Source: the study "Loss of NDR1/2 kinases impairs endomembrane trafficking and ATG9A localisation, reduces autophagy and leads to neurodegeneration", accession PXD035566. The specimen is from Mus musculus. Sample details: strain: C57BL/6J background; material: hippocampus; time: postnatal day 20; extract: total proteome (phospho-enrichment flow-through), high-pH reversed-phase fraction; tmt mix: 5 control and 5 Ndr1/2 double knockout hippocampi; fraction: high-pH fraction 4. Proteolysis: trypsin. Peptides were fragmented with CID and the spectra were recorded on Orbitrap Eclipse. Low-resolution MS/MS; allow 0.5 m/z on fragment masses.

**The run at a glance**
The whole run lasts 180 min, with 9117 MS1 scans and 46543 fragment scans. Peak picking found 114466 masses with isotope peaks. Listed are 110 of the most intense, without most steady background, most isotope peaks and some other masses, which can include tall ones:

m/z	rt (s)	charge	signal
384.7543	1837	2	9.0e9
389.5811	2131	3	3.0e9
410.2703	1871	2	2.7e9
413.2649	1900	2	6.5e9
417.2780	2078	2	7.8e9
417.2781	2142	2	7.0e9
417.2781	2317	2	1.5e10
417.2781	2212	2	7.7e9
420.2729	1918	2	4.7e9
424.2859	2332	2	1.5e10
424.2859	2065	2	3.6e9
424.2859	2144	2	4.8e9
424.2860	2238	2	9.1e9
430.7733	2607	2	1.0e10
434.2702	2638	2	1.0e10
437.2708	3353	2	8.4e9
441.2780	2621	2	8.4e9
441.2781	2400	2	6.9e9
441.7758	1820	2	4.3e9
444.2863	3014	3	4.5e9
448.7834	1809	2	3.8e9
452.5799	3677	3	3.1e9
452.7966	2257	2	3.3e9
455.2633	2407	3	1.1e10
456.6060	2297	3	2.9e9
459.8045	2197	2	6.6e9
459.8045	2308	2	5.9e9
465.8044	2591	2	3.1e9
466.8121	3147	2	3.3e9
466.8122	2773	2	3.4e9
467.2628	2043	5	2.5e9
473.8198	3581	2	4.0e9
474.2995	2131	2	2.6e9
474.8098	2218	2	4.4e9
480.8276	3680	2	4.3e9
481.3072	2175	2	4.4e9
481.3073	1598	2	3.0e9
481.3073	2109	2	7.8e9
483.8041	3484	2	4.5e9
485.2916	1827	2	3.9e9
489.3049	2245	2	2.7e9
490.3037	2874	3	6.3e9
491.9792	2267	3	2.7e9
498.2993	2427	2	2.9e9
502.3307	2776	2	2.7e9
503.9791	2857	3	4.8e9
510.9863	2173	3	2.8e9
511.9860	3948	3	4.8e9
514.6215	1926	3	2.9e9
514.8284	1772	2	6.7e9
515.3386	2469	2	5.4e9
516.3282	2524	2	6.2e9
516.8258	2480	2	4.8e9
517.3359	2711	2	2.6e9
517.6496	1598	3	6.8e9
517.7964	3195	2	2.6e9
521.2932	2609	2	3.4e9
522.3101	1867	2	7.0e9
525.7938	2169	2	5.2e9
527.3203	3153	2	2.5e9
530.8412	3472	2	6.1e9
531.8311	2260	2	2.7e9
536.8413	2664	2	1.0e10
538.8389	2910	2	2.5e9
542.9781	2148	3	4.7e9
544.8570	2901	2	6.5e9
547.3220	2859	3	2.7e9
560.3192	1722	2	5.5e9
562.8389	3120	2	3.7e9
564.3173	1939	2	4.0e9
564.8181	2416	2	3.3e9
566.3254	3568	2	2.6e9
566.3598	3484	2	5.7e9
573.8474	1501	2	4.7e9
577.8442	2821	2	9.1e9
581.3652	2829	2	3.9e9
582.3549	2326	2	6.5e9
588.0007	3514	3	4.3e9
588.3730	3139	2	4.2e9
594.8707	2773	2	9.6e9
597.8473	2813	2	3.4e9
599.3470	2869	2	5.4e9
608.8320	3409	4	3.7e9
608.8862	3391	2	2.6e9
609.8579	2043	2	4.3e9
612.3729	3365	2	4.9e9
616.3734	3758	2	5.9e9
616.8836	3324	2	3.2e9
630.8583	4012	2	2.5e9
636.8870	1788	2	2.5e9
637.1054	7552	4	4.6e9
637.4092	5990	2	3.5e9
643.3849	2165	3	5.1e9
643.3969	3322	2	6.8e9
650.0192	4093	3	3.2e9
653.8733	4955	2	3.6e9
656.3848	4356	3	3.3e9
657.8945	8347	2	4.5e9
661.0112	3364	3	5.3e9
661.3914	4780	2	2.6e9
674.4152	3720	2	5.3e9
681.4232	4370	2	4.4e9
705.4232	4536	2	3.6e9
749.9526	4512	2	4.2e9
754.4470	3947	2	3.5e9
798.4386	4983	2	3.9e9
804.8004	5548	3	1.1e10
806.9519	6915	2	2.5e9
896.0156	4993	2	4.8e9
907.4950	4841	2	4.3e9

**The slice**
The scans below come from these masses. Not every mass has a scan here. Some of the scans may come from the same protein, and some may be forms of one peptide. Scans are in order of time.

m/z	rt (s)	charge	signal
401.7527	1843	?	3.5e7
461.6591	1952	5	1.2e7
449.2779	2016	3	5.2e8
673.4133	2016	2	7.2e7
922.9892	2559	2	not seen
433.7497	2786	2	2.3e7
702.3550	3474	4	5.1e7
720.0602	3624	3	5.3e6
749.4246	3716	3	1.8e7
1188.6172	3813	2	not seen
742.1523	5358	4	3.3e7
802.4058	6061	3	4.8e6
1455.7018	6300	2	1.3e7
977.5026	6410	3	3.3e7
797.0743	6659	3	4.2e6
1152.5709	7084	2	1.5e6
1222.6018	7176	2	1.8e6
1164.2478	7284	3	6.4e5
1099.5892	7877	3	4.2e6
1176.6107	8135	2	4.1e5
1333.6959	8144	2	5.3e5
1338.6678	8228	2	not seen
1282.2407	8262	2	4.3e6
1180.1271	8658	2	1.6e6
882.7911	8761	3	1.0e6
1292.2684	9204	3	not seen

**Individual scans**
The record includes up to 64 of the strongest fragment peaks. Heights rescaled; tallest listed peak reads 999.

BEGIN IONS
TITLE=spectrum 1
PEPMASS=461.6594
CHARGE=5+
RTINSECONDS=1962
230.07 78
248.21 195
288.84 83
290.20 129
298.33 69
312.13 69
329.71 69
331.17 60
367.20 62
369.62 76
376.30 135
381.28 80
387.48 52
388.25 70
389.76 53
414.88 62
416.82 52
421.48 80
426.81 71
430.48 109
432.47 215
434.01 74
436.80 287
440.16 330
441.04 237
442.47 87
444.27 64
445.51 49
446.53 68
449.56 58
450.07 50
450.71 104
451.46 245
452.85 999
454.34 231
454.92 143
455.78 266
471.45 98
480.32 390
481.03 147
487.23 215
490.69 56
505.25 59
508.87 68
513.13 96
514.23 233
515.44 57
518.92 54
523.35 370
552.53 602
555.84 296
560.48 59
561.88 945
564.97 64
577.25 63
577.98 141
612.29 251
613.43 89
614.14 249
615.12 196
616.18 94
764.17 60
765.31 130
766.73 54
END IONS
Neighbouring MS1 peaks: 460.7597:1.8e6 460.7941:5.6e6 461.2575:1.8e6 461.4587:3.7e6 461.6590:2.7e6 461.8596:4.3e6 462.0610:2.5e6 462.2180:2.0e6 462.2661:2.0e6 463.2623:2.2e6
Sequence: unknown

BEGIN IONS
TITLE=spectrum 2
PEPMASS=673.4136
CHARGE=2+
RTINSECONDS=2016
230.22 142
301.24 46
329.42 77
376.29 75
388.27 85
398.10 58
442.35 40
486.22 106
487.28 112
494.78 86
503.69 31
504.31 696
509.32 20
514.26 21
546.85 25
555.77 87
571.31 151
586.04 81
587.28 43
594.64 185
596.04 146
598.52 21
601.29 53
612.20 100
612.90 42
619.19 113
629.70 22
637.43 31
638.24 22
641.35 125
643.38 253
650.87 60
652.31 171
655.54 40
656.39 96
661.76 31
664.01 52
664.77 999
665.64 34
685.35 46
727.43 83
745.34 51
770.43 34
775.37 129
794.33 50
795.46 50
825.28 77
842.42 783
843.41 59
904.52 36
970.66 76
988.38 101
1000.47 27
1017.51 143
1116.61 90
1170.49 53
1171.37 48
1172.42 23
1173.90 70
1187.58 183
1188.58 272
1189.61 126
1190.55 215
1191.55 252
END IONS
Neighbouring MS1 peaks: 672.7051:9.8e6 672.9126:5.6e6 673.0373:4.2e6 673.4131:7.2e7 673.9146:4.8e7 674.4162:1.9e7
Sequence: [+229.1629]-VLERDQK[+229.1629]
Match probability: 0.99
Could also be: none found
From: Vesicle-associated membrane protein 2 (Vamp2, P63044) (or a close relative)
Assigned peaks: 301.24 [a1]; 376.29 [y1]; 388.27 [y4++]; 442.35 [b2]; 486.22 [y2-H2O]; 487.28 [y2-NH3]; 504.31 [y2]; 509.32 [y6++]; 571.31 [b3]; 601.29 [y3-H2O]; 619.19 [y3]; 664.77 [prec-H2O++]; 727.43 [b4]; 775.37 [y4]; 842.42 [b5]; 843.41 [b5 iso1]; 904.52 [y5]; 1000.47 [y6-NH3]; 1017.51 [y6]

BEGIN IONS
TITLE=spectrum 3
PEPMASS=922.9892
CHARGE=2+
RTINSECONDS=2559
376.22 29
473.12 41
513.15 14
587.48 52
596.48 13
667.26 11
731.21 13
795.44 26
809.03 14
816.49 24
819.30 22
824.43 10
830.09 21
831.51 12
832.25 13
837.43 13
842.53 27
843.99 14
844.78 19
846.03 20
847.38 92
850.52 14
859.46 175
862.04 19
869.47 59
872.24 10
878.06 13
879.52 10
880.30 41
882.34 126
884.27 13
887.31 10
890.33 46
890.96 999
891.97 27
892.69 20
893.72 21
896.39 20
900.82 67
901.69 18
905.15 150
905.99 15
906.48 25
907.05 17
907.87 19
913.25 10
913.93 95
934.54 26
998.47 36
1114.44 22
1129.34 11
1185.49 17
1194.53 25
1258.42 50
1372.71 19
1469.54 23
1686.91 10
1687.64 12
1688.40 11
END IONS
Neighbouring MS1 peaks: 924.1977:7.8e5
Sequence: [+229.1629]-NENPYPAVAM[+15.9949]HK[+229.1629]
Match probability: 0.99
Could also be: none found
From: Myotubularin-related protein 5 (Sbf1, Q6ZPE2)
Assigned peaks: 376.22 [y1]; 473.12 [b2]; 819.30 [a5]; 847.38 [b5]; 913.93 [prec-H2O++]; 1114.44 [b8]; 1258.42 [y9]; 1469.54 [b11]

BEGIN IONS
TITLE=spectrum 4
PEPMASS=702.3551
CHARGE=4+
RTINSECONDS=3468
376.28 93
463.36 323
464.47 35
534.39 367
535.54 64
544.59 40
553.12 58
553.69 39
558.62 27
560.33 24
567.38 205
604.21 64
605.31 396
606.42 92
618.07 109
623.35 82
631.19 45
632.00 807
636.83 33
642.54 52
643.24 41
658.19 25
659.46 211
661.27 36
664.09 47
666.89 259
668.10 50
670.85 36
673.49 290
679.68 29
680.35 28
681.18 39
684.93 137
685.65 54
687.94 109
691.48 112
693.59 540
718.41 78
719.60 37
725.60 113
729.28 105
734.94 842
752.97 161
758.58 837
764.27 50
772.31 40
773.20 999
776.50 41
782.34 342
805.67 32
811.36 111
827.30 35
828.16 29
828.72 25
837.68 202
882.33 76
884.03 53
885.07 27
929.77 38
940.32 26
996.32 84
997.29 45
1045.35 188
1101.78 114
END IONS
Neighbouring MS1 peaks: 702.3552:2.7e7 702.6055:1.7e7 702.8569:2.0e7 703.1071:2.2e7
Sequence: [+229.1629]-C[+57.0215]FSEENHEPLRTQC[+57.0215]ALAASK[+229.1629]
Match probability: 0.99
Could also be: none found
From: Vacuolar protein sorting-associated protein 35 (Vps35, Q9EQH3)
Assigned peaks: 376.28 [y1]; 463.36 [y2]; 464.47 [y2 iso1]; 534.39 [y3]; 535.54 [y3 iso1]; 567.38 [b7++]; 605.31 [y4]; 606.42 [y4 iso1]; 632.00 [b8++]; 673.49 [b14+++]; 718.41 [y5]; 719.60 [y5 iso1]; 734.94 [b16+++]; 758.58 [b17+++]; 773.20 [y12++]; 782.34 [b18+++]; 811.36 [b19+++]; 837.68 [y13++]; 882.33 [b5]; 996.32 [b6]; 997.29 [b6 iso1]; 1045.35 [b15++]; 1101.78 [b16++]

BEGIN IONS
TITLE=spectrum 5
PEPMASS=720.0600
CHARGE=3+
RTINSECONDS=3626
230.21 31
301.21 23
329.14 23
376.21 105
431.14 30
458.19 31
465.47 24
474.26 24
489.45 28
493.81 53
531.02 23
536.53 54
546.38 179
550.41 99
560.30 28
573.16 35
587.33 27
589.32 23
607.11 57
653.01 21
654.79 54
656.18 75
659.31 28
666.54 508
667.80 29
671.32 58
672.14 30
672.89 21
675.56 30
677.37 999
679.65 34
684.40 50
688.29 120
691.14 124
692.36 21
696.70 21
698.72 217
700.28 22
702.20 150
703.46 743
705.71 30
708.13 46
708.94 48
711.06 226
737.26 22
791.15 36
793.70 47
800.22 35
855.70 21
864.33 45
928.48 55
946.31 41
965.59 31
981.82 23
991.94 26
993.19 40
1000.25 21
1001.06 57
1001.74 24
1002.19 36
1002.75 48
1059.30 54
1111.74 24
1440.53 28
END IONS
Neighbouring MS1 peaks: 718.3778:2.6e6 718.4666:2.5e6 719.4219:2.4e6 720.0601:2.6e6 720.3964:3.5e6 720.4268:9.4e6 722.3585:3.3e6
Sequence: [+229.1629]-K[+229.1629]MPNGILEEQEQQR
Match probability: 0.90
Could also be: none found
From: Receptor-type tyrosine-protein phosphatase epsilon (Ptpre, P49446)
Assigned peaks: 431.14 [y3]; 493.81 [b5++]; 550.41 [b6++]; 560.30 [y4]; 587.33 [b1]; 688.29 [y5]; 946.31 [y7]

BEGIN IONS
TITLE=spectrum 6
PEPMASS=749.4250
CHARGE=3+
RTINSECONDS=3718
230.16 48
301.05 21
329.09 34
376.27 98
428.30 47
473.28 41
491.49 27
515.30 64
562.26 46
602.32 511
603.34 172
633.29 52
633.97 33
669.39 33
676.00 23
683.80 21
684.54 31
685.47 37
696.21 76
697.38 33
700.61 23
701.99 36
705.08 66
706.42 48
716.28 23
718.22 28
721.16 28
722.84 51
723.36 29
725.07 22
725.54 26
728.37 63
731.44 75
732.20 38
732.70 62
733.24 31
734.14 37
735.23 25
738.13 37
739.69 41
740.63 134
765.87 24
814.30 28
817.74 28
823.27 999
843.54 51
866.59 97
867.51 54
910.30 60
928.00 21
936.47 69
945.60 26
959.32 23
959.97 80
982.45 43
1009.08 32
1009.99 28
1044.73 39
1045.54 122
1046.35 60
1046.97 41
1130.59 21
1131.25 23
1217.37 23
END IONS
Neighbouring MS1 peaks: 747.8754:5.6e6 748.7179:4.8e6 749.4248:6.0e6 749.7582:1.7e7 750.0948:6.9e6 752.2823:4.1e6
Sequence: [+229.1629]-VVSPGPENK[+229.1629]YDPEK[+229.1629]
Match probability: 0.99
Could also be: none found
From: Protein shisa-6 (Shisa6, Q3UH99)
Assigned peaks: 329.09 [b1]; 376.27 [y1]; 428.30 [b2]; 515.30 [b3]; 602.32 [y3]; 603.34 [y3 iso1]; 669.39 [b5]; 740.63 [y8++]; 823.27 [b11++]; 866.59 [y11++]; 959.97 [y13++]

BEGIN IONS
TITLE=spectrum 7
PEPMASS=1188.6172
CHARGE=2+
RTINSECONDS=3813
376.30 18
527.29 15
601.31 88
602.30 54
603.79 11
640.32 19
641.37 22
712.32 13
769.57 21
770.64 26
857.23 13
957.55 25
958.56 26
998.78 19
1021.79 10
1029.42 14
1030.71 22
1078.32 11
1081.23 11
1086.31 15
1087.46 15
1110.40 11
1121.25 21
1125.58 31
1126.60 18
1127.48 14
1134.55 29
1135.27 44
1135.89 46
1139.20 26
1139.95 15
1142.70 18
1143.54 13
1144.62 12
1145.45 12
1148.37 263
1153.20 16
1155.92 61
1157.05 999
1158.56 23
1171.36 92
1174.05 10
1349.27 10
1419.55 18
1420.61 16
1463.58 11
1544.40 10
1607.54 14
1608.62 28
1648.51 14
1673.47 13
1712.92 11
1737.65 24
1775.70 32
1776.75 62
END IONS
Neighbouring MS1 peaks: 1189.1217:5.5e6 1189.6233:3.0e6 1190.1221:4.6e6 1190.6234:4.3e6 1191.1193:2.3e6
Sequence: [+229.1629]-SPLIESTANM[+15.9949]ENN[+0.9840]QPQK[+229.1629]
Match probability: 0.30
Could also be: [+229.1629]-SPLIESTANM[+15.9949]EN[+0.9840]NQPQK[+229.1629] (confidence 0.25); [+229.1629]-SPLIESTAN[+0.9840]M[+15.9949]ENNQPQK[+229.1629] (confidence 0.10); [+229.1629]-SPLIESTANM[+15.9949]ENNQ[+0.9840]PQK[+229.1629] (confidence 0.10)
From: Protein phosphatase 1 regulatory subunit 12A (Ppp1r12a, Q9DBR7), if the peptide is right
Assigned peaks under the best match: 601.31 [y3]; 769.57 [b5]; 957.55 [b7]; 958.56 [y6]; 1030.71 [y16++]; 1125.58 [b9-NH3]; 1126.60 [b9-NH3 iso1]; 1775.70 [b14]

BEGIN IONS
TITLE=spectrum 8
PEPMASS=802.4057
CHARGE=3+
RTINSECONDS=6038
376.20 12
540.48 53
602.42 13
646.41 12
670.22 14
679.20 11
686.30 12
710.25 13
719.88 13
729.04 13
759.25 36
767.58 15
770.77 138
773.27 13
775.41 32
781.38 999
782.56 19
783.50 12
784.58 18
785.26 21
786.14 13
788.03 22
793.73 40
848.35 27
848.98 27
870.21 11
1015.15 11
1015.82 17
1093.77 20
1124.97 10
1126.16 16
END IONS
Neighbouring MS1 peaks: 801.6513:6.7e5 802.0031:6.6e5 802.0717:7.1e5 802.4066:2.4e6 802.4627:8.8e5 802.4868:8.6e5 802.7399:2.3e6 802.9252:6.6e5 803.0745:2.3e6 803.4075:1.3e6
Sequence: [+229.1629]-M[+15.9949]AFDEEVGSDSAELFRK[+229.1629]
Match probability: 0.90
Could also be: none found
From: Myotubularin-related protein 5 (Sbf1, Q6ZPE2)
Assigned peaks: 540.48 [y7++]; 848.35 [y13++]

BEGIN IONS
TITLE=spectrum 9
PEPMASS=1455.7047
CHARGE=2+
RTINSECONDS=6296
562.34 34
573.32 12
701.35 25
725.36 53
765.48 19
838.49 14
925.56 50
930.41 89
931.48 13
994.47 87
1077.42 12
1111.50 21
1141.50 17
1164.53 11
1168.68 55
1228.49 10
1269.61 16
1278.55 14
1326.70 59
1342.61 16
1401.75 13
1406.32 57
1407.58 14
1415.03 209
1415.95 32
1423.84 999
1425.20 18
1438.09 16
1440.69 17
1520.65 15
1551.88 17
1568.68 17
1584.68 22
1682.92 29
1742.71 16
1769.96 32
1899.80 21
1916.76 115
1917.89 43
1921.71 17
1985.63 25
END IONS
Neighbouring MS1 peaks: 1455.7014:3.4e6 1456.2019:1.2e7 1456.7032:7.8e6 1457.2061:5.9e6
Sequence: [+229.1629]-FM[+15.9949]IQGGDFSNQNGTGGESIYGEK[+229.1629]
Match probability: 0.99
Could also be: none found
From: Peptidyl-prolyl cis-trans isomerase D (Ppid, Q9CR16)
Assigned peaks: 562.34 [y3]; 725.36 [y4]; 838.49 [y5]; 925.56 [y6]; 994.47 [b7]; 1111.50 [y8]; 1168.68 [y9]; 1269.61 [y10]; 1326.70 [y11]; 1423.84 [y12-NH3]; 1584.68 [b12]; 1682.92 [y14]; 1769.96 [y15]; 1899.80 [y16-NH3]; 1916.76 [y16]; 1917.89 [y16 iso1]; 1985.63 [b17]

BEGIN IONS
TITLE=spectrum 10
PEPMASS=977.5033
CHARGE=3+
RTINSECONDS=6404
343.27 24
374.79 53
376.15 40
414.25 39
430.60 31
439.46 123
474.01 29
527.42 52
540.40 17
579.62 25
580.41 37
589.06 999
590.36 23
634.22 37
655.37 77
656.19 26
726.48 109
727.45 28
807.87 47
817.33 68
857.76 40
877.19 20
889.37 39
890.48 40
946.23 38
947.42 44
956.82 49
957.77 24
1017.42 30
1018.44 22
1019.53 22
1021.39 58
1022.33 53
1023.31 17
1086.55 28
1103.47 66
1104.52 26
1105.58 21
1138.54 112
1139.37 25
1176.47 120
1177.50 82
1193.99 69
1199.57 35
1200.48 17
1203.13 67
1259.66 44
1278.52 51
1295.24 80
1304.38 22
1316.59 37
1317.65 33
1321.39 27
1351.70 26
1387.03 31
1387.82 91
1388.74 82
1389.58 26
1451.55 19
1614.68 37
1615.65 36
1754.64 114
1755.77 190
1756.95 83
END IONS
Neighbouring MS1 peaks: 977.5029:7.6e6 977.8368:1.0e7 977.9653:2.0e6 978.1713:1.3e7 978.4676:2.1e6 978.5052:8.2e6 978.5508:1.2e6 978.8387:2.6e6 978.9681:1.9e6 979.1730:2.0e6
Sequence: [+229.1629]-LAIQAYGASIVYC[+57.0215]DPSDESREK[+229.1629]
Match probability: 0.99
Could also be: none found
From: Serine racemase (Srr, Q9QZX7)
Assigned peaks: 343.27 [b1]; 374.79 [y4++]; 376.15 [y1]; 414.25 [b2]; 439.46 [y5++]; 527.42 [b3]; 589.06 [y8++]; 655.37 [b4]; 656.19 [b4 iso1]; 726.48 [b5]; 727.45 [b5 iso1]; 807.87 [y11++]; 889.37 [b6]; 1017.42 [b8]; 1021.39 [y16++]; 1086.55 [b9-H2O]; 1138.54 [y18++]; 1176.47 [y8]; 1177.50 [y8 iso1]; 1199.57 [b10-H2O]; 1200.48 [b10-H2O iso1]; 1316.59 [b11]; 1317.65 [b11 iso1]; 1451.55 [y10]; 1614.68 [y11]; 1615.65 [y11 iso1]; 1754.64 [b14]

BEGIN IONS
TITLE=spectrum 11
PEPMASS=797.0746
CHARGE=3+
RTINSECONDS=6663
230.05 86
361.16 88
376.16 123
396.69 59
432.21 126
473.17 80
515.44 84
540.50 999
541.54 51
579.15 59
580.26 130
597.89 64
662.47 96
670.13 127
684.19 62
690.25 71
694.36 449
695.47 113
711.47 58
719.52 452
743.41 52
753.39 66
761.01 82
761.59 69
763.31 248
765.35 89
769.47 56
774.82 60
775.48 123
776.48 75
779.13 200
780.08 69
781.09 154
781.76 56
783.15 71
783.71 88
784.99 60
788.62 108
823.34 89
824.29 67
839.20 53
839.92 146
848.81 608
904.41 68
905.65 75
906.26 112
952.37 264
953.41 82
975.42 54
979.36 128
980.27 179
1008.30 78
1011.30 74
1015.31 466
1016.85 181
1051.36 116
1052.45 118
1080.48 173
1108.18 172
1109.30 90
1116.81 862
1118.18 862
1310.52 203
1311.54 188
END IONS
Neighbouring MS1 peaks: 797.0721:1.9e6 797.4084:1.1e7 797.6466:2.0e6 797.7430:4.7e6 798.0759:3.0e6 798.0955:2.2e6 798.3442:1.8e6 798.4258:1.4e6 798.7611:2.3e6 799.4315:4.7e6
Sequence: [+229.1629]-MAFDEEVGSDSAELFRK[+229.1629]
Match probability: 0.99
Could also be: none found
From: Myotubularin-related protein 5 (Sbf1, Q6ZPE2)
Assigned peaks: 361.16 [b1]; 376.16 [y1]; 396.69 [y4++]; 432.21 [b2]; 540.50 [y7++]; 579.15 [b3]; 597.89 [y8++]; 662.47 [y3-NH3]; 670.13 [y10++]; 690.25 [b11-H2O++]; 694.36 [b4]; 695.47 [b4 iso1]; 719.52 [y11++]; 774.82 [y12-H2O++]; 775.48 [y4-NH3 or y12-NH3++]; 783.71 [y12++]; 823.34 [b5]; 839.92 [y13-NH3++ or y13-H2O++]; 848.81 [y13++]; 904.41 [y5-NH3]; 906.26 [y14++]; 952.37 [b6]; 953.41 [b6 iso1]; 979.36 [y15++]; 1015.31 [y16++]; 1051.36 [b7]; 1310.52 [b10]; 1311.54 [b10 iso1]

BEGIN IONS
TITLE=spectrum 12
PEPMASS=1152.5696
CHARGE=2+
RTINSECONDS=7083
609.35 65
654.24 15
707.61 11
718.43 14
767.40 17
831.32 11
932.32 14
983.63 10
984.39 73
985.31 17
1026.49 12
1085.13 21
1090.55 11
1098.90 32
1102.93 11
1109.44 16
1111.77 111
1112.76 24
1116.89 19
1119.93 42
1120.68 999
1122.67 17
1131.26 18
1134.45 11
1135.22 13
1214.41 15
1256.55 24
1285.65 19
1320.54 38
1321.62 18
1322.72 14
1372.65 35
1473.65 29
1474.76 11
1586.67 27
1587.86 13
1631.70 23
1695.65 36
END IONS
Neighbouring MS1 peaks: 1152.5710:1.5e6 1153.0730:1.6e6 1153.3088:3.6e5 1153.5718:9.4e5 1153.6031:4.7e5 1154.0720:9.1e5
Sequence: [+229.1629]-M[+15.9949]NNILTSATEPYDLSFSR
Match probability: 0.90
Could also be: none found
From: Protein shisa-6 (Shisa6, Q3UH99)
Assigned peaks: 609.35 [y5]; 984.39 [y8]; 985.31 [y8 iso1]; 1320.54 [b10]; 1321.62 [b10 iso1]; 1372.65 [y12]; 1473.65 [y13]; 1474.76 [y13 iso1]; 1586.67 [y14]; 1587.86 [y14 iso1]; 1695.65 [b13]

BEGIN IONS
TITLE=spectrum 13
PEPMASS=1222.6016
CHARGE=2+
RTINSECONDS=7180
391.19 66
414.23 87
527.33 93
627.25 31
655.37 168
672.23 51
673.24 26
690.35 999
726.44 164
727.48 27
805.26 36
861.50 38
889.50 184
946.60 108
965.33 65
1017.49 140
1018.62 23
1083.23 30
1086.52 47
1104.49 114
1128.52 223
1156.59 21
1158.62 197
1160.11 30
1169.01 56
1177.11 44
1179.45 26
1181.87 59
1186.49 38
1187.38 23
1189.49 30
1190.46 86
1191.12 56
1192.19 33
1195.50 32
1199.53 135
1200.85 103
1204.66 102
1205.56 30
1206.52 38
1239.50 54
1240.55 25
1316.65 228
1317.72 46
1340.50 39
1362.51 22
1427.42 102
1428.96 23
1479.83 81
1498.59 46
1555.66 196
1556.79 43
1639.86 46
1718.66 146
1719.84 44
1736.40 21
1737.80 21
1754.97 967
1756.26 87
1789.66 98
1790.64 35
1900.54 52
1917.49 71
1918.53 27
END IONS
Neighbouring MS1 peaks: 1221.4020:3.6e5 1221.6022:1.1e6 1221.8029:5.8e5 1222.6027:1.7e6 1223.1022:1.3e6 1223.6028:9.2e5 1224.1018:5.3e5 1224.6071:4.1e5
Against scan 10, the neutral mass is about 486.30 Da lighter. The peaks in common include that scan's b2, b3, b4, b5, b6, b8, b11 and b14. Shifted by that mass: scan 10's y8 to 690.35 (y6 here), y10 to 965.33 (y8 here), y11 to 1128.52 (y9 here).
Sequence: [+229.1629]-LAIQAYGASIVYC[+57.0215]DPSDESR
Match probability: 0.99
Could also be: none found
From: Serine racemase (Srr, Q9QZX7)
Assigned peaks: 391.19 [y3]; 414.23 [b2]; 527.33 [b3]; 627.25 [a4]; 655.37 [b4]; 672.23 [y6-H2O]; 690.35 [y6]; 726.44 [b5]; 727.48 [b5 iso1]; 805.26 [y7]; 861.50 [a6]; 889.50 [b6]; 946.60 [b7]; 965.33 [y8]; 1017.49 [b8]; 1018.62 [b8 iso1]; 1086.52 [b9-H2O]; 1104.49 [b9]; 1128.52 [y9]; 1199.53 [b10-H2O]; 1316.65 [b11]; 1317.72 [b11 iso1]; 1340.50 [y11]; 1427.42 [y12]; 1479.83 [b12]; 1498.59 [y13]; 1555.66 [y14]; 1556.79 [y14 iso1]; 1639.86 [b13]; 1718.66 [y15]; 1719.84 [y15 iso1]; 1737.80 [b14-NH3]; 1754.97 [b14]; 1789.66 [y16]; 1790.64 [y16 iso1]

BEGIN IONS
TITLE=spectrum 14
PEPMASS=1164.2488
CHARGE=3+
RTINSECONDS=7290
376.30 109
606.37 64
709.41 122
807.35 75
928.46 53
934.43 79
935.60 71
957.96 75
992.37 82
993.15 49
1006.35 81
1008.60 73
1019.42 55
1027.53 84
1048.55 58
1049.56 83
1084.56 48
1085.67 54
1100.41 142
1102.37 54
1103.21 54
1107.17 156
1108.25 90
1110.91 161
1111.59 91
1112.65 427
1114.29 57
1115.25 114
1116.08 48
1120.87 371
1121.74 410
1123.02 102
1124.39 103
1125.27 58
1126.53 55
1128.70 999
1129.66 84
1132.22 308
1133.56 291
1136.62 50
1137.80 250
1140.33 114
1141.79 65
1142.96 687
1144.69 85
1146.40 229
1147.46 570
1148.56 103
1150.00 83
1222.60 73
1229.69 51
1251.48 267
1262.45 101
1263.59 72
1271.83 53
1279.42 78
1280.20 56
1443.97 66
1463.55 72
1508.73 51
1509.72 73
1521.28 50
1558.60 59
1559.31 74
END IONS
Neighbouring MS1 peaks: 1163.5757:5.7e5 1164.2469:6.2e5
Sequence: [+229.1629]-GADINYANVDGLTALHQAC[+57.0215]IDDNVDMVK[+229.1629]
Match probability: 0.90
Could also be: none found
From: Protein phosphatase 1 regulatory subunit 12A (Ppp1r12a, Q9DBR7)
Assigned peaks: 376.30 [y1]; 606.37 [y3]; 992.37 [b17++]; 1027.53 [b18++]; 1048.55 [b8]; 1049.56 [y7]; 1115.25 [y18++]; 1146.40 [y8-H2O]; 1147.46 [b9]; 1148.56 [b9 iso1]; 1262.45 [b10]; 1263.59 [b10 iso1]; 1509.72 [y25++]

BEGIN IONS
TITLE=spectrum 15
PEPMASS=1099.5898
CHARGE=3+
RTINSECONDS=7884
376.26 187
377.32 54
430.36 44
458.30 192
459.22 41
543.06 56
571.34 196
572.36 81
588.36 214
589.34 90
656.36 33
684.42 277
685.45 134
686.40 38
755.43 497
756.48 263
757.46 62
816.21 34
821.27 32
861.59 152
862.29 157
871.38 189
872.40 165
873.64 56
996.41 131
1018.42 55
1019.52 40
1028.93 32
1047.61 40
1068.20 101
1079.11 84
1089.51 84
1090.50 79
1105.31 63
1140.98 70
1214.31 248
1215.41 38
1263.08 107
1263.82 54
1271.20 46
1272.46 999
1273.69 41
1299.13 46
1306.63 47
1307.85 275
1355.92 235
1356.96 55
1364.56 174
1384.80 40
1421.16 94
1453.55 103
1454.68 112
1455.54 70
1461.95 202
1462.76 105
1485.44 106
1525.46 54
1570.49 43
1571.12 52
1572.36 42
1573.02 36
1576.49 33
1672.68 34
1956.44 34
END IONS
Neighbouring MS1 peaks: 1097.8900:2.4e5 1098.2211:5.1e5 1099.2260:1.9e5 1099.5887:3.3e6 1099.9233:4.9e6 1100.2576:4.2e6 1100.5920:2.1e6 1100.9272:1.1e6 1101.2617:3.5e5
Sequence: [+229.1629]-VEILAPPNGSVPGDRITFDAFPGEPDK[+229.1629]
Match probability: 0.90
Could also be: none found
From: Aminoacyl tRNA synthase complex-interacting multifunctional protein 1 (Aimp1, P31230)
Assigned peaks: 376.26 [y1]; 377.32 [y1 iso1]; 430.36 [a2]; 458.30 [b2]; 459.22 [b2 iso1]; 571.34 [b3]; 572.36 [b3 iso1]; 588.36 [y3]; 589.34 [y3 iso1]; 684.42 [b4]; 685.45 [b4 iso1]; 755.43 [b5]; 756.48 [b5 iso1]; 861.59 [y13++]; 871.38 [y6]; 996.41 [y16++]; 1018.42 [y7]; 1019.52 [y7 iso1]; 1089.51 [y8 or y18++]; 1263.08 [y22-NH3++ or y22-H2O++]

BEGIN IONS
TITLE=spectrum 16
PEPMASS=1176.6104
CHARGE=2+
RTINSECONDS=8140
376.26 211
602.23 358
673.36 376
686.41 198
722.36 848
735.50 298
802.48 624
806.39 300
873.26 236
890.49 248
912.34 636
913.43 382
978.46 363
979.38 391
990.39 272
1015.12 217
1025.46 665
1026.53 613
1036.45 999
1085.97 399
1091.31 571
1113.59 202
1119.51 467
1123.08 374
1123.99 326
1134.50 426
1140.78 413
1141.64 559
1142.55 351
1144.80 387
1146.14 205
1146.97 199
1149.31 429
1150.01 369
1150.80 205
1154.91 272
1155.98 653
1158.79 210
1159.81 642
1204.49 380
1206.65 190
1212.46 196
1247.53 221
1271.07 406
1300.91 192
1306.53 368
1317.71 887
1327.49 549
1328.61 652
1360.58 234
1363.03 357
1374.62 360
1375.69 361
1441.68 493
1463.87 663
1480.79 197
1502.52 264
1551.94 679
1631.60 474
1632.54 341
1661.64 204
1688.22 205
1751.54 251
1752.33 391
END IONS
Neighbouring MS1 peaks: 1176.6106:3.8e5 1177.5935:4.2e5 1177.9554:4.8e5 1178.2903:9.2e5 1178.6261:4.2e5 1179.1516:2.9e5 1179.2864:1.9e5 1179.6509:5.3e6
Sequence: [+229.1629]-VISYGNDYADLPEYFK[+229.1629]
Match probability: 0.99
Could also be: none found
From: Protein FAM118B (Fam118b, Q8C569)
Assigned peaks: 376.26 [y1]; 686.41 [y3]; 802.48 [y11++]; 912.34 [y5]; 913.43 [y5 iso1]; 978.46 [b7]; 1025.46 [y6]; 1141.64 [b8]; 1142.55 [b8 iso1]; 1212.46 [b9]; 1327.49 [b10]; 1374.62 [y9]; 1375.69 [y9 iso1]

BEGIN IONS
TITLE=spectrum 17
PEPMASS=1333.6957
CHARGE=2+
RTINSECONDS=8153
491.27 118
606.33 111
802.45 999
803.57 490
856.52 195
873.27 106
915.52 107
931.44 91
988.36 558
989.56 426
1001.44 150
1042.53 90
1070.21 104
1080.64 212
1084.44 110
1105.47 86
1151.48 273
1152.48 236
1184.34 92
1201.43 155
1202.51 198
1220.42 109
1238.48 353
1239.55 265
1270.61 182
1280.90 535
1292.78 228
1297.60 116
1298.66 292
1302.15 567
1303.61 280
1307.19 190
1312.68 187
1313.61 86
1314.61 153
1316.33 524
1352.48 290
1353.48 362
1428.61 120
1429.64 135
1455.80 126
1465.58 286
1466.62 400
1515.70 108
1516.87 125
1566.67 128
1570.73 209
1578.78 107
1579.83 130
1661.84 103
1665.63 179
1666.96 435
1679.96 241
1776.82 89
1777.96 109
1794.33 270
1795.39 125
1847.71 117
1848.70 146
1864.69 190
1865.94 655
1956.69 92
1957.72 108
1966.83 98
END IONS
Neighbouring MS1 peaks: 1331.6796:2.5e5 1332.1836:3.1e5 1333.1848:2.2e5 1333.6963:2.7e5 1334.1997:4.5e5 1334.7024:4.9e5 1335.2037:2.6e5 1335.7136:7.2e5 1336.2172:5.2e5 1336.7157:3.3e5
Sequence: INVLAAQYQSLLNSYGEPVDDK[+229.1629]
Match probability: 0.99
Could also be: none found
From: Dynamin-1-like protein (Dnm1l, Q8K1M6)
Assigned peaks: 491.27 [y2]; 606.33 [y3]; 802.45 [y5]; 803.57 [y5 iso1]; 873.27 [b8]; 931.44 [y6]; 988.36 [y7]; 989.56 [y7 iso1]; 1001.44 [b9]; 1151.48 [y8]; 1152.48 [y8 iso1]; 1201.43 [b11]; 1220.42 [y9-H2O or y20++]; 1238.48 [y9]; 1239.55 [y9 iso1]; 1297.60 [b12-NH3]; 1314.61 [b12]; 1352.48 [y10]; 1428.61 [b13]; 1465.58 [y11]; 1515.70 [b14]; 1516.87 [b14 iso1]; 1578.78 [y12]; 1579.83 [y12 iso1]; 1661.84 [b15-NH3]; 1665.63 [y13]; 1776.82 [y14-NH3]; 1777.96 [y14-NH3 iso1]; 1847.71 [b17-NH3]; 1848.70 [b17-NH3 iso1]; 1864.69 [b17]

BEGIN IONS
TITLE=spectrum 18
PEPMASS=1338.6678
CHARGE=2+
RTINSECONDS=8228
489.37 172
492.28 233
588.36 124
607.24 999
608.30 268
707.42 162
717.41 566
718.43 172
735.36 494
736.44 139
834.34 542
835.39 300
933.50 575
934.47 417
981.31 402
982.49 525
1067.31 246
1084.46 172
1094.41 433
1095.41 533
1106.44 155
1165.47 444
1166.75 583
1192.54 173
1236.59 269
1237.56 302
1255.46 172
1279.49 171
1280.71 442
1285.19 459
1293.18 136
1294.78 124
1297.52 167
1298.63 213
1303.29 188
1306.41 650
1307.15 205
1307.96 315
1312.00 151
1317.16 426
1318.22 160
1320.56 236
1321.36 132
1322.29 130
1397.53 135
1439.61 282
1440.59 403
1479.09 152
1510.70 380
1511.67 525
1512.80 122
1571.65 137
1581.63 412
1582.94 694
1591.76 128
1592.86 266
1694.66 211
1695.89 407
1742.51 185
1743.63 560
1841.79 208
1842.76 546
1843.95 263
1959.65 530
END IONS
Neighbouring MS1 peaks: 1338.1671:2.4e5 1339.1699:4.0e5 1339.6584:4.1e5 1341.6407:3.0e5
Sequence: [+229.1629]-FDDGAVFLAAC[+57.0215]SSGDTDEVLK[+229.1629] with an M+1 precursor
Match probability: 0.99
Could also be: none found
From: Protein phosphatase 1 regulatory subunit 12A (Ppp1r12a, Q9DBR7)
Assigned peaks: 489.37 [y2]; 492.28 [b2]; 588.36 [y3]; 607.24 [b3]; 608.30 [b3 iso1]; 707.42 [a5]; 717.41 [y4]; 718.43 [y4 iso1]; 735.36 [b5]; 736.44 [b5 iso1]; 834.34 [b6]; 835.39 [b6 iso1]; 933.50 [y6]; 934.47 [y6 iso1]; 981.31 [b7]; 1094.41 [b8]; 1165.47 [b9]; 1192.54 [y9]; 1236.59 [b10]; 1279.49 [y10]; 1439.61 [y11]; 1510.70 [y12]; 1581.63 [y13]; 1694.66 [y14]; 1742.51 [b15]; 1841.79 [y15]

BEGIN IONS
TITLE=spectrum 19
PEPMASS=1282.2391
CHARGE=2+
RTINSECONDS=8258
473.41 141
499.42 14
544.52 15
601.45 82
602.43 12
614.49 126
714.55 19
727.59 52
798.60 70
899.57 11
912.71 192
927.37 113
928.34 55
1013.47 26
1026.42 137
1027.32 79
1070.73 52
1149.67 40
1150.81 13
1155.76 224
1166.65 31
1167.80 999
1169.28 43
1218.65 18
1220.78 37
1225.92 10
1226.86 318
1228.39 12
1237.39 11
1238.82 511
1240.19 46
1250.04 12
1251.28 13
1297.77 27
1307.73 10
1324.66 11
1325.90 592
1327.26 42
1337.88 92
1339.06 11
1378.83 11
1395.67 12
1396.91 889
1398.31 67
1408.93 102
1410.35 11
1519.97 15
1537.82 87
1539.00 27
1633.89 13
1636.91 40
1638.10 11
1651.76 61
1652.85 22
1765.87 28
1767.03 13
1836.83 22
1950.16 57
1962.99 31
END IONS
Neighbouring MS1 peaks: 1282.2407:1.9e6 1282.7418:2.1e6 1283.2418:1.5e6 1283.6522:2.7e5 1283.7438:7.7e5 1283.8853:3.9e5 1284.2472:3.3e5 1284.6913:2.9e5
Sequence: [+229.1629]-GVIDLAEVEAVAPGTPTIGAPK[+229.1629]
Match probability: 0.99
Could also be: none found
From: Myotubularin-related protein 5 (Sbf1, Q6ZPE2)
Assigned peaks: 473.41 [y2]; 499.42 [b3]; 544.52 [y3]; 601.45 [y4]; 602.43 [y4 iso1]; 614.49 [b4]; 714.55 [y5]; 727.59 [b5]; 912.71 [y7]; 1070.73 [y9]; 1149.67 [y10-H2O]; 1155.76 [b9]; 1167.80 [y10]; 1220.78 [y11-H2O]; 1226.86 [b10]; 1238.82 [y11]; 1297.77 [a11]; 1325.90 [b11]; 1337.88 [y12]; 1339.06 [y12 iso1]; 1378.83 [b12-H2O]; 1396.91 [b12]; 1408.93 [y13]; 1519.97 [y14-H2O]; 1537.82 [y14]; 1539.00 [y14 iso1]; 1636.91 [y15]; 1638.10 [y15 iso1]; 1950.16 [y18]

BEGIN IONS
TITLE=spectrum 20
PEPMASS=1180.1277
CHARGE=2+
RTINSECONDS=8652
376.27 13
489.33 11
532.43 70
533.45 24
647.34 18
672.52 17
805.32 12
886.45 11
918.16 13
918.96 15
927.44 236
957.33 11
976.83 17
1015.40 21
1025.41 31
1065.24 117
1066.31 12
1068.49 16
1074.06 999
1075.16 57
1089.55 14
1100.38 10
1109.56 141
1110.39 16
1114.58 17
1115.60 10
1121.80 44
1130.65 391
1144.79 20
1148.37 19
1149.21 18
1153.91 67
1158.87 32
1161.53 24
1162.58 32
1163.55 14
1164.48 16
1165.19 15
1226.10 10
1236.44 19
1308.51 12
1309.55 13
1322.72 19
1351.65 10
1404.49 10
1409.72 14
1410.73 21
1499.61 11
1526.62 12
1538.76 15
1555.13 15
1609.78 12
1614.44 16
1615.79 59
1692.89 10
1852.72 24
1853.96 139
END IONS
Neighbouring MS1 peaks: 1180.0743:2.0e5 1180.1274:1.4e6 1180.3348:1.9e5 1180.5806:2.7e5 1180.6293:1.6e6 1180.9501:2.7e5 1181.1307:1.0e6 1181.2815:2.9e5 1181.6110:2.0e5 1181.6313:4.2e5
Sequence: unknown

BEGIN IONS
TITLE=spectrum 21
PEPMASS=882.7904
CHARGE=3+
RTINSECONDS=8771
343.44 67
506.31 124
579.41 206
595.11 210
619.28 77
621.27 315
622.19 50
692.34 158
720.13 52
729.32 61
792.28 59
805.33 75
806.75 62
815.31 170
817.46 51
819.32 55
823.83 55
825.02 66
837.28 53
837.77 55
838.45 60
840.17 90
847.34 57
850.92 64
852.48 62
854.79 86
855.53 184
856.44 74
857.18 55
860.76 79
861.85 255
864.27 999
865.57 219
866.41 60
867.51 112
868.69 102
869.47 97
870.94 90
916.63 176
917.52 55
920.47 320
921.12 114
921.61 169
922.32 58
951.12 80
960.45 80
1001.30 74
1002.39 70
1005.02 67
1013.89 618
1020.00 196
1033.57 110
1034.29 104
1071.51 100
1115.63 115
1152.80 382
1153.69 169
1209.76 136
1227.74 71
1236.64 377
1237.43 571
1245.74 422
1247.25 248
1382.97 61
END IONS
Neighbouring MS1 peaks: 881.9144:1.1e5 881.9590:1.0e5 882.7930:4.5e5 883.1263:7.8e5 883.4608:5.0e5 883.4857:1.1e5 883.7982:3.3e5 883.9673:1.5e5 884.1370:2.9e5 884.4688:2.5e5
Sequence: [+229.1629]-IYDALDITLIERGESFYQDR
Match probability: 0.99
Could also be: none found
From: Arginine--tRNA ligase, cytoplasmic (Rars1, Q9D0I9)
Assigned peaks: 506.31 [b2]; 579.41 [y9++]; 621.27 [b3]; 622.19 [b3 iso1]; 692.34 [b4]; 805.33 [b5]; 815.31 [y6]; 852.48 [b13++]; 864.27 [y14++]; 916.63 [b14++]; 920.47 [b6]; 951.12 [b15-H2O++]; 960.45 [b15++]; 1001.30 [y8]; 1013.89 [y17++]; 1033.57 [b7]; 1071.51 [y18++]; 1152.80 [y19++]; 1227.74 [b19-H2O++]; 1236.64 [b19++]

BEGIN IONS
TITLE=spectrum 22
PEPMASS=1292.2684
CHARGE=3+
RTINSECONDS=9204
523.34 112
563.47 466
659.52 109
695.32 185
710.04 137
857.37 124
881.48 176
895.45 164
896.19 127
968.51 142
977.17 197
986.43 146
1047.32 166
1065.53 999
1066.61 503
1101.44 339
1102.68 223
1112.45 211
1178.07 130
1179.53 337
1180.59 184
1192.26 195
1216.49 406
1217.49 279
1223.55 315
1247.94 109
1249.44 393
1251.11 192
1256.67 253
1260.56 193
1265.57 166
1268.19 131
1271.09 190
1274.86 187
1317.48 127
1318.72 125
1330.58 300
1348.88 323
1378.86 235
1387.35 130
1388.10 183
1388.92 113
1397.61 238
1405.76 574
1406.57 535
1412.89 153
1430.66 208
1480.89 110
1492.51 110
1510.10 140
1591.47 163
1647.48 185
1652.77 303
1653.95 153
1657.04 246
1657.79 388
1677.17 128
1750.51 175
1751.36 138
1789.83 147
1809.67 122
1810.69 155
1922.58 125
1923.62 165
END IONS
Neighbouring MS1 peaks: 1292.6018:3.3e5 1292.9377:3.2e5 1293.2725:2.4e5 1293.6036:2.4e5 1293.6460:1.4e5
Sequence: [+229.1629]-FADFFEDDTISEYIYHC[+57.0215]NAQNPSGETAFK[+229.1629]
Match probability: 0.99
Could also be: none found
From: (Lyso)-N-acylphosphatidylethanolamine lipase (Abhd4, Q8VD66)
Assigned peaks: 523.34 [y2]; 563.47 [b3]; 695.32 [y4]; 857.37 [b5]; 881.48 [y6]; 895.45 [y14++]; 968.51 [y7]; 977.17 [y15++]; 986.43 [b6]; 1065.53 [y8]; 1066.61 [y8 iso1]; 1101.44 [b7]; 1112.45 [b16++]; 1179.53 [y9 or y18++]; 1192.26 [b17++]; 1216.49 [b8]; 1217.49 [b8 iso1]; 1223.55 [y19++]; 1249.44 [b18++]; 1317.48 [b9]; 1330.58 [y21++]; 1348.88 [b20++]; 1378.86 [y22-H2O++ or y11]; 1388.10 [y22++]; 1405.76 [b21++]; 1430.66 [b10]; 1510.10 [y24++]; 1652.77 [y13]; 1653.95 [y13 iso1]; 1657.04 [y26++]; 1677.17 [b27++]; 1750.51 [b28++]; 1789.83 [y14]; 1809.67 [b13]; 1810.69 [b13 iso1]

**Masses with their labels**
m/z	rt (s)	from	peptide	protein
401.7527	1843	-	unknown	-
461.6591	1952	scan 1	unknown	-
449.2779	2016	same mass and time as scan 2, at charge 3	[+229.1629]-VLERDQK[+229.1629]	Vamp2 (or a close relative)
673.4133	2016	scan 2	[+229.1629]-VLERDQK[+229.1629]	Vamp2 (or a close relative)
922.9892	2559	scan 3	[+229.1629]-NENPYPAVAM[+15.9949]HK[+229.1629]	Sbf1
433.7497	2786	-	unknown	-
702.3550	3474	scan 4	[+229.1629]-C[+57.0215]FSEENHEPLRTQC[+57.0215]ALAASK[+229.1629]	Vps35
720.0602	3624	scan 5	[+229.1629]-K[+229.1629]MPNGILEEQEQQR	Ptpre
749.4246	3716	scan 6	[+229.1629]-VVSPGPENK[+229.1629]YDPEK[+229.1629]	Shisa6
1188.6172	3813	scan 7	[+229.1629]-SPLIESTANM[+15.9949]ENN[+0.9840]QPQK[+229.1629] (only a guess)	Ppp1r12a, if the peptide is right
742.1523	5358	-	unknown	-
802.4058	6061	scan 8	[+229.1629]-M[+15.9949]AFDEEVGSDSAELFRK[+229.1629]	Sbf1
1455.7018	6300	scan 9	[+229.1629]-FM[+15.9949]IQGGDFSNQNGTGGESIYGEK[+229.1629]	Ppid
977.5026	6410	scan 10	[+229.1629]-LAIQAYGASIVYC[+57.0215]DPSDESREK[+229.1629]	Srr
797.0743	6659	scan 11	[+229.1629]-MAFDEEVGSDSAELFRK[+229.1629]	Sbf1
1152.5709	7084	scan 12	[+229.1629]-M[+15.9949]NNILTSATEPYDLSFSR	Shisa6
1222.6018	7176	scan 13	[+229.1629]-LAIQAYGASIVYC[+57.0215]DPSDESR	Srr
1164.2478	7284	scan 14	[+229.1629]-GADINYANVDGLTALHQAC[+57.0215]IDDNVDMVK[+229.1629]	Ppp1r12a
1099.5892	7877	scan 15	[+229.1629]-VEILAPPNGSVPGDRITFDAFPGEPDK[+229.1629]	Aimp1
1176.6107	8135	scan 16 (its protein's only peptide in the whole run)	[+229.1629]-VISYGNDYADLPEYFK[+229.1629]	Fam118b (rests on one peptide)
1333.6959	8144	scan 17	INVLAAQYQSLLNSYGEPVDDK[+229.1629]	Dnm1l
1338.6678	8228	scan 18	[+229.1629]-FDDGAVFLAAC[+57.0215]SSGDTDEVLK[+229.1629] with an M+1 precursor	Ppp1r12a
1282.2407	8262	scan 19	[+229.1629]-GVIDLAEVEAVAPGTPTIGAPK[+229.1629]	Sbf1
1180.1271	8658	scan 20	unknown	-
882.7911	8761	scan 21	[+229.1629]-IYDALDITLIERGESFYQDR	Rars1
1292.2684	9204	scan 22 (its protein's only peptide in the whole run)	[+229.1629]-FADFFEDDTISEYIYHC[+57.0215]NAQNPSGETAFK[+229.1629]	Abhd4 (rests on one peptide)

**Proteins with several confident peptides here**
- Scans 3, 8, 11 and 19: 3 peptides of Myotubularin-related protein 5 (Sbf1, Q6ZPE2). These scans cover residues 477-488, 993-1009 and 1805-1826 of its 1867 residues.
- Scans 6 and 12: 2 peptides of Protein shisa-6 (Shisa6, Q3UH99). These scans cover residues 164-177 and 296-313 of its 525 residues.
- Scans 10 and 13: 2 peptides of Serine racemase (Srr, Q9QZX7). These scans cover residues 116-137 of its 339 residues.
- Scans 14 and 18: 2 peptides of Protein phosphatase 1 regulatory subunit 12A (Ppp1r12a, Q9DBR7). These scans cover residues 38-58 and 63-90 of its 1029 residues. Scan 7 may belong here too.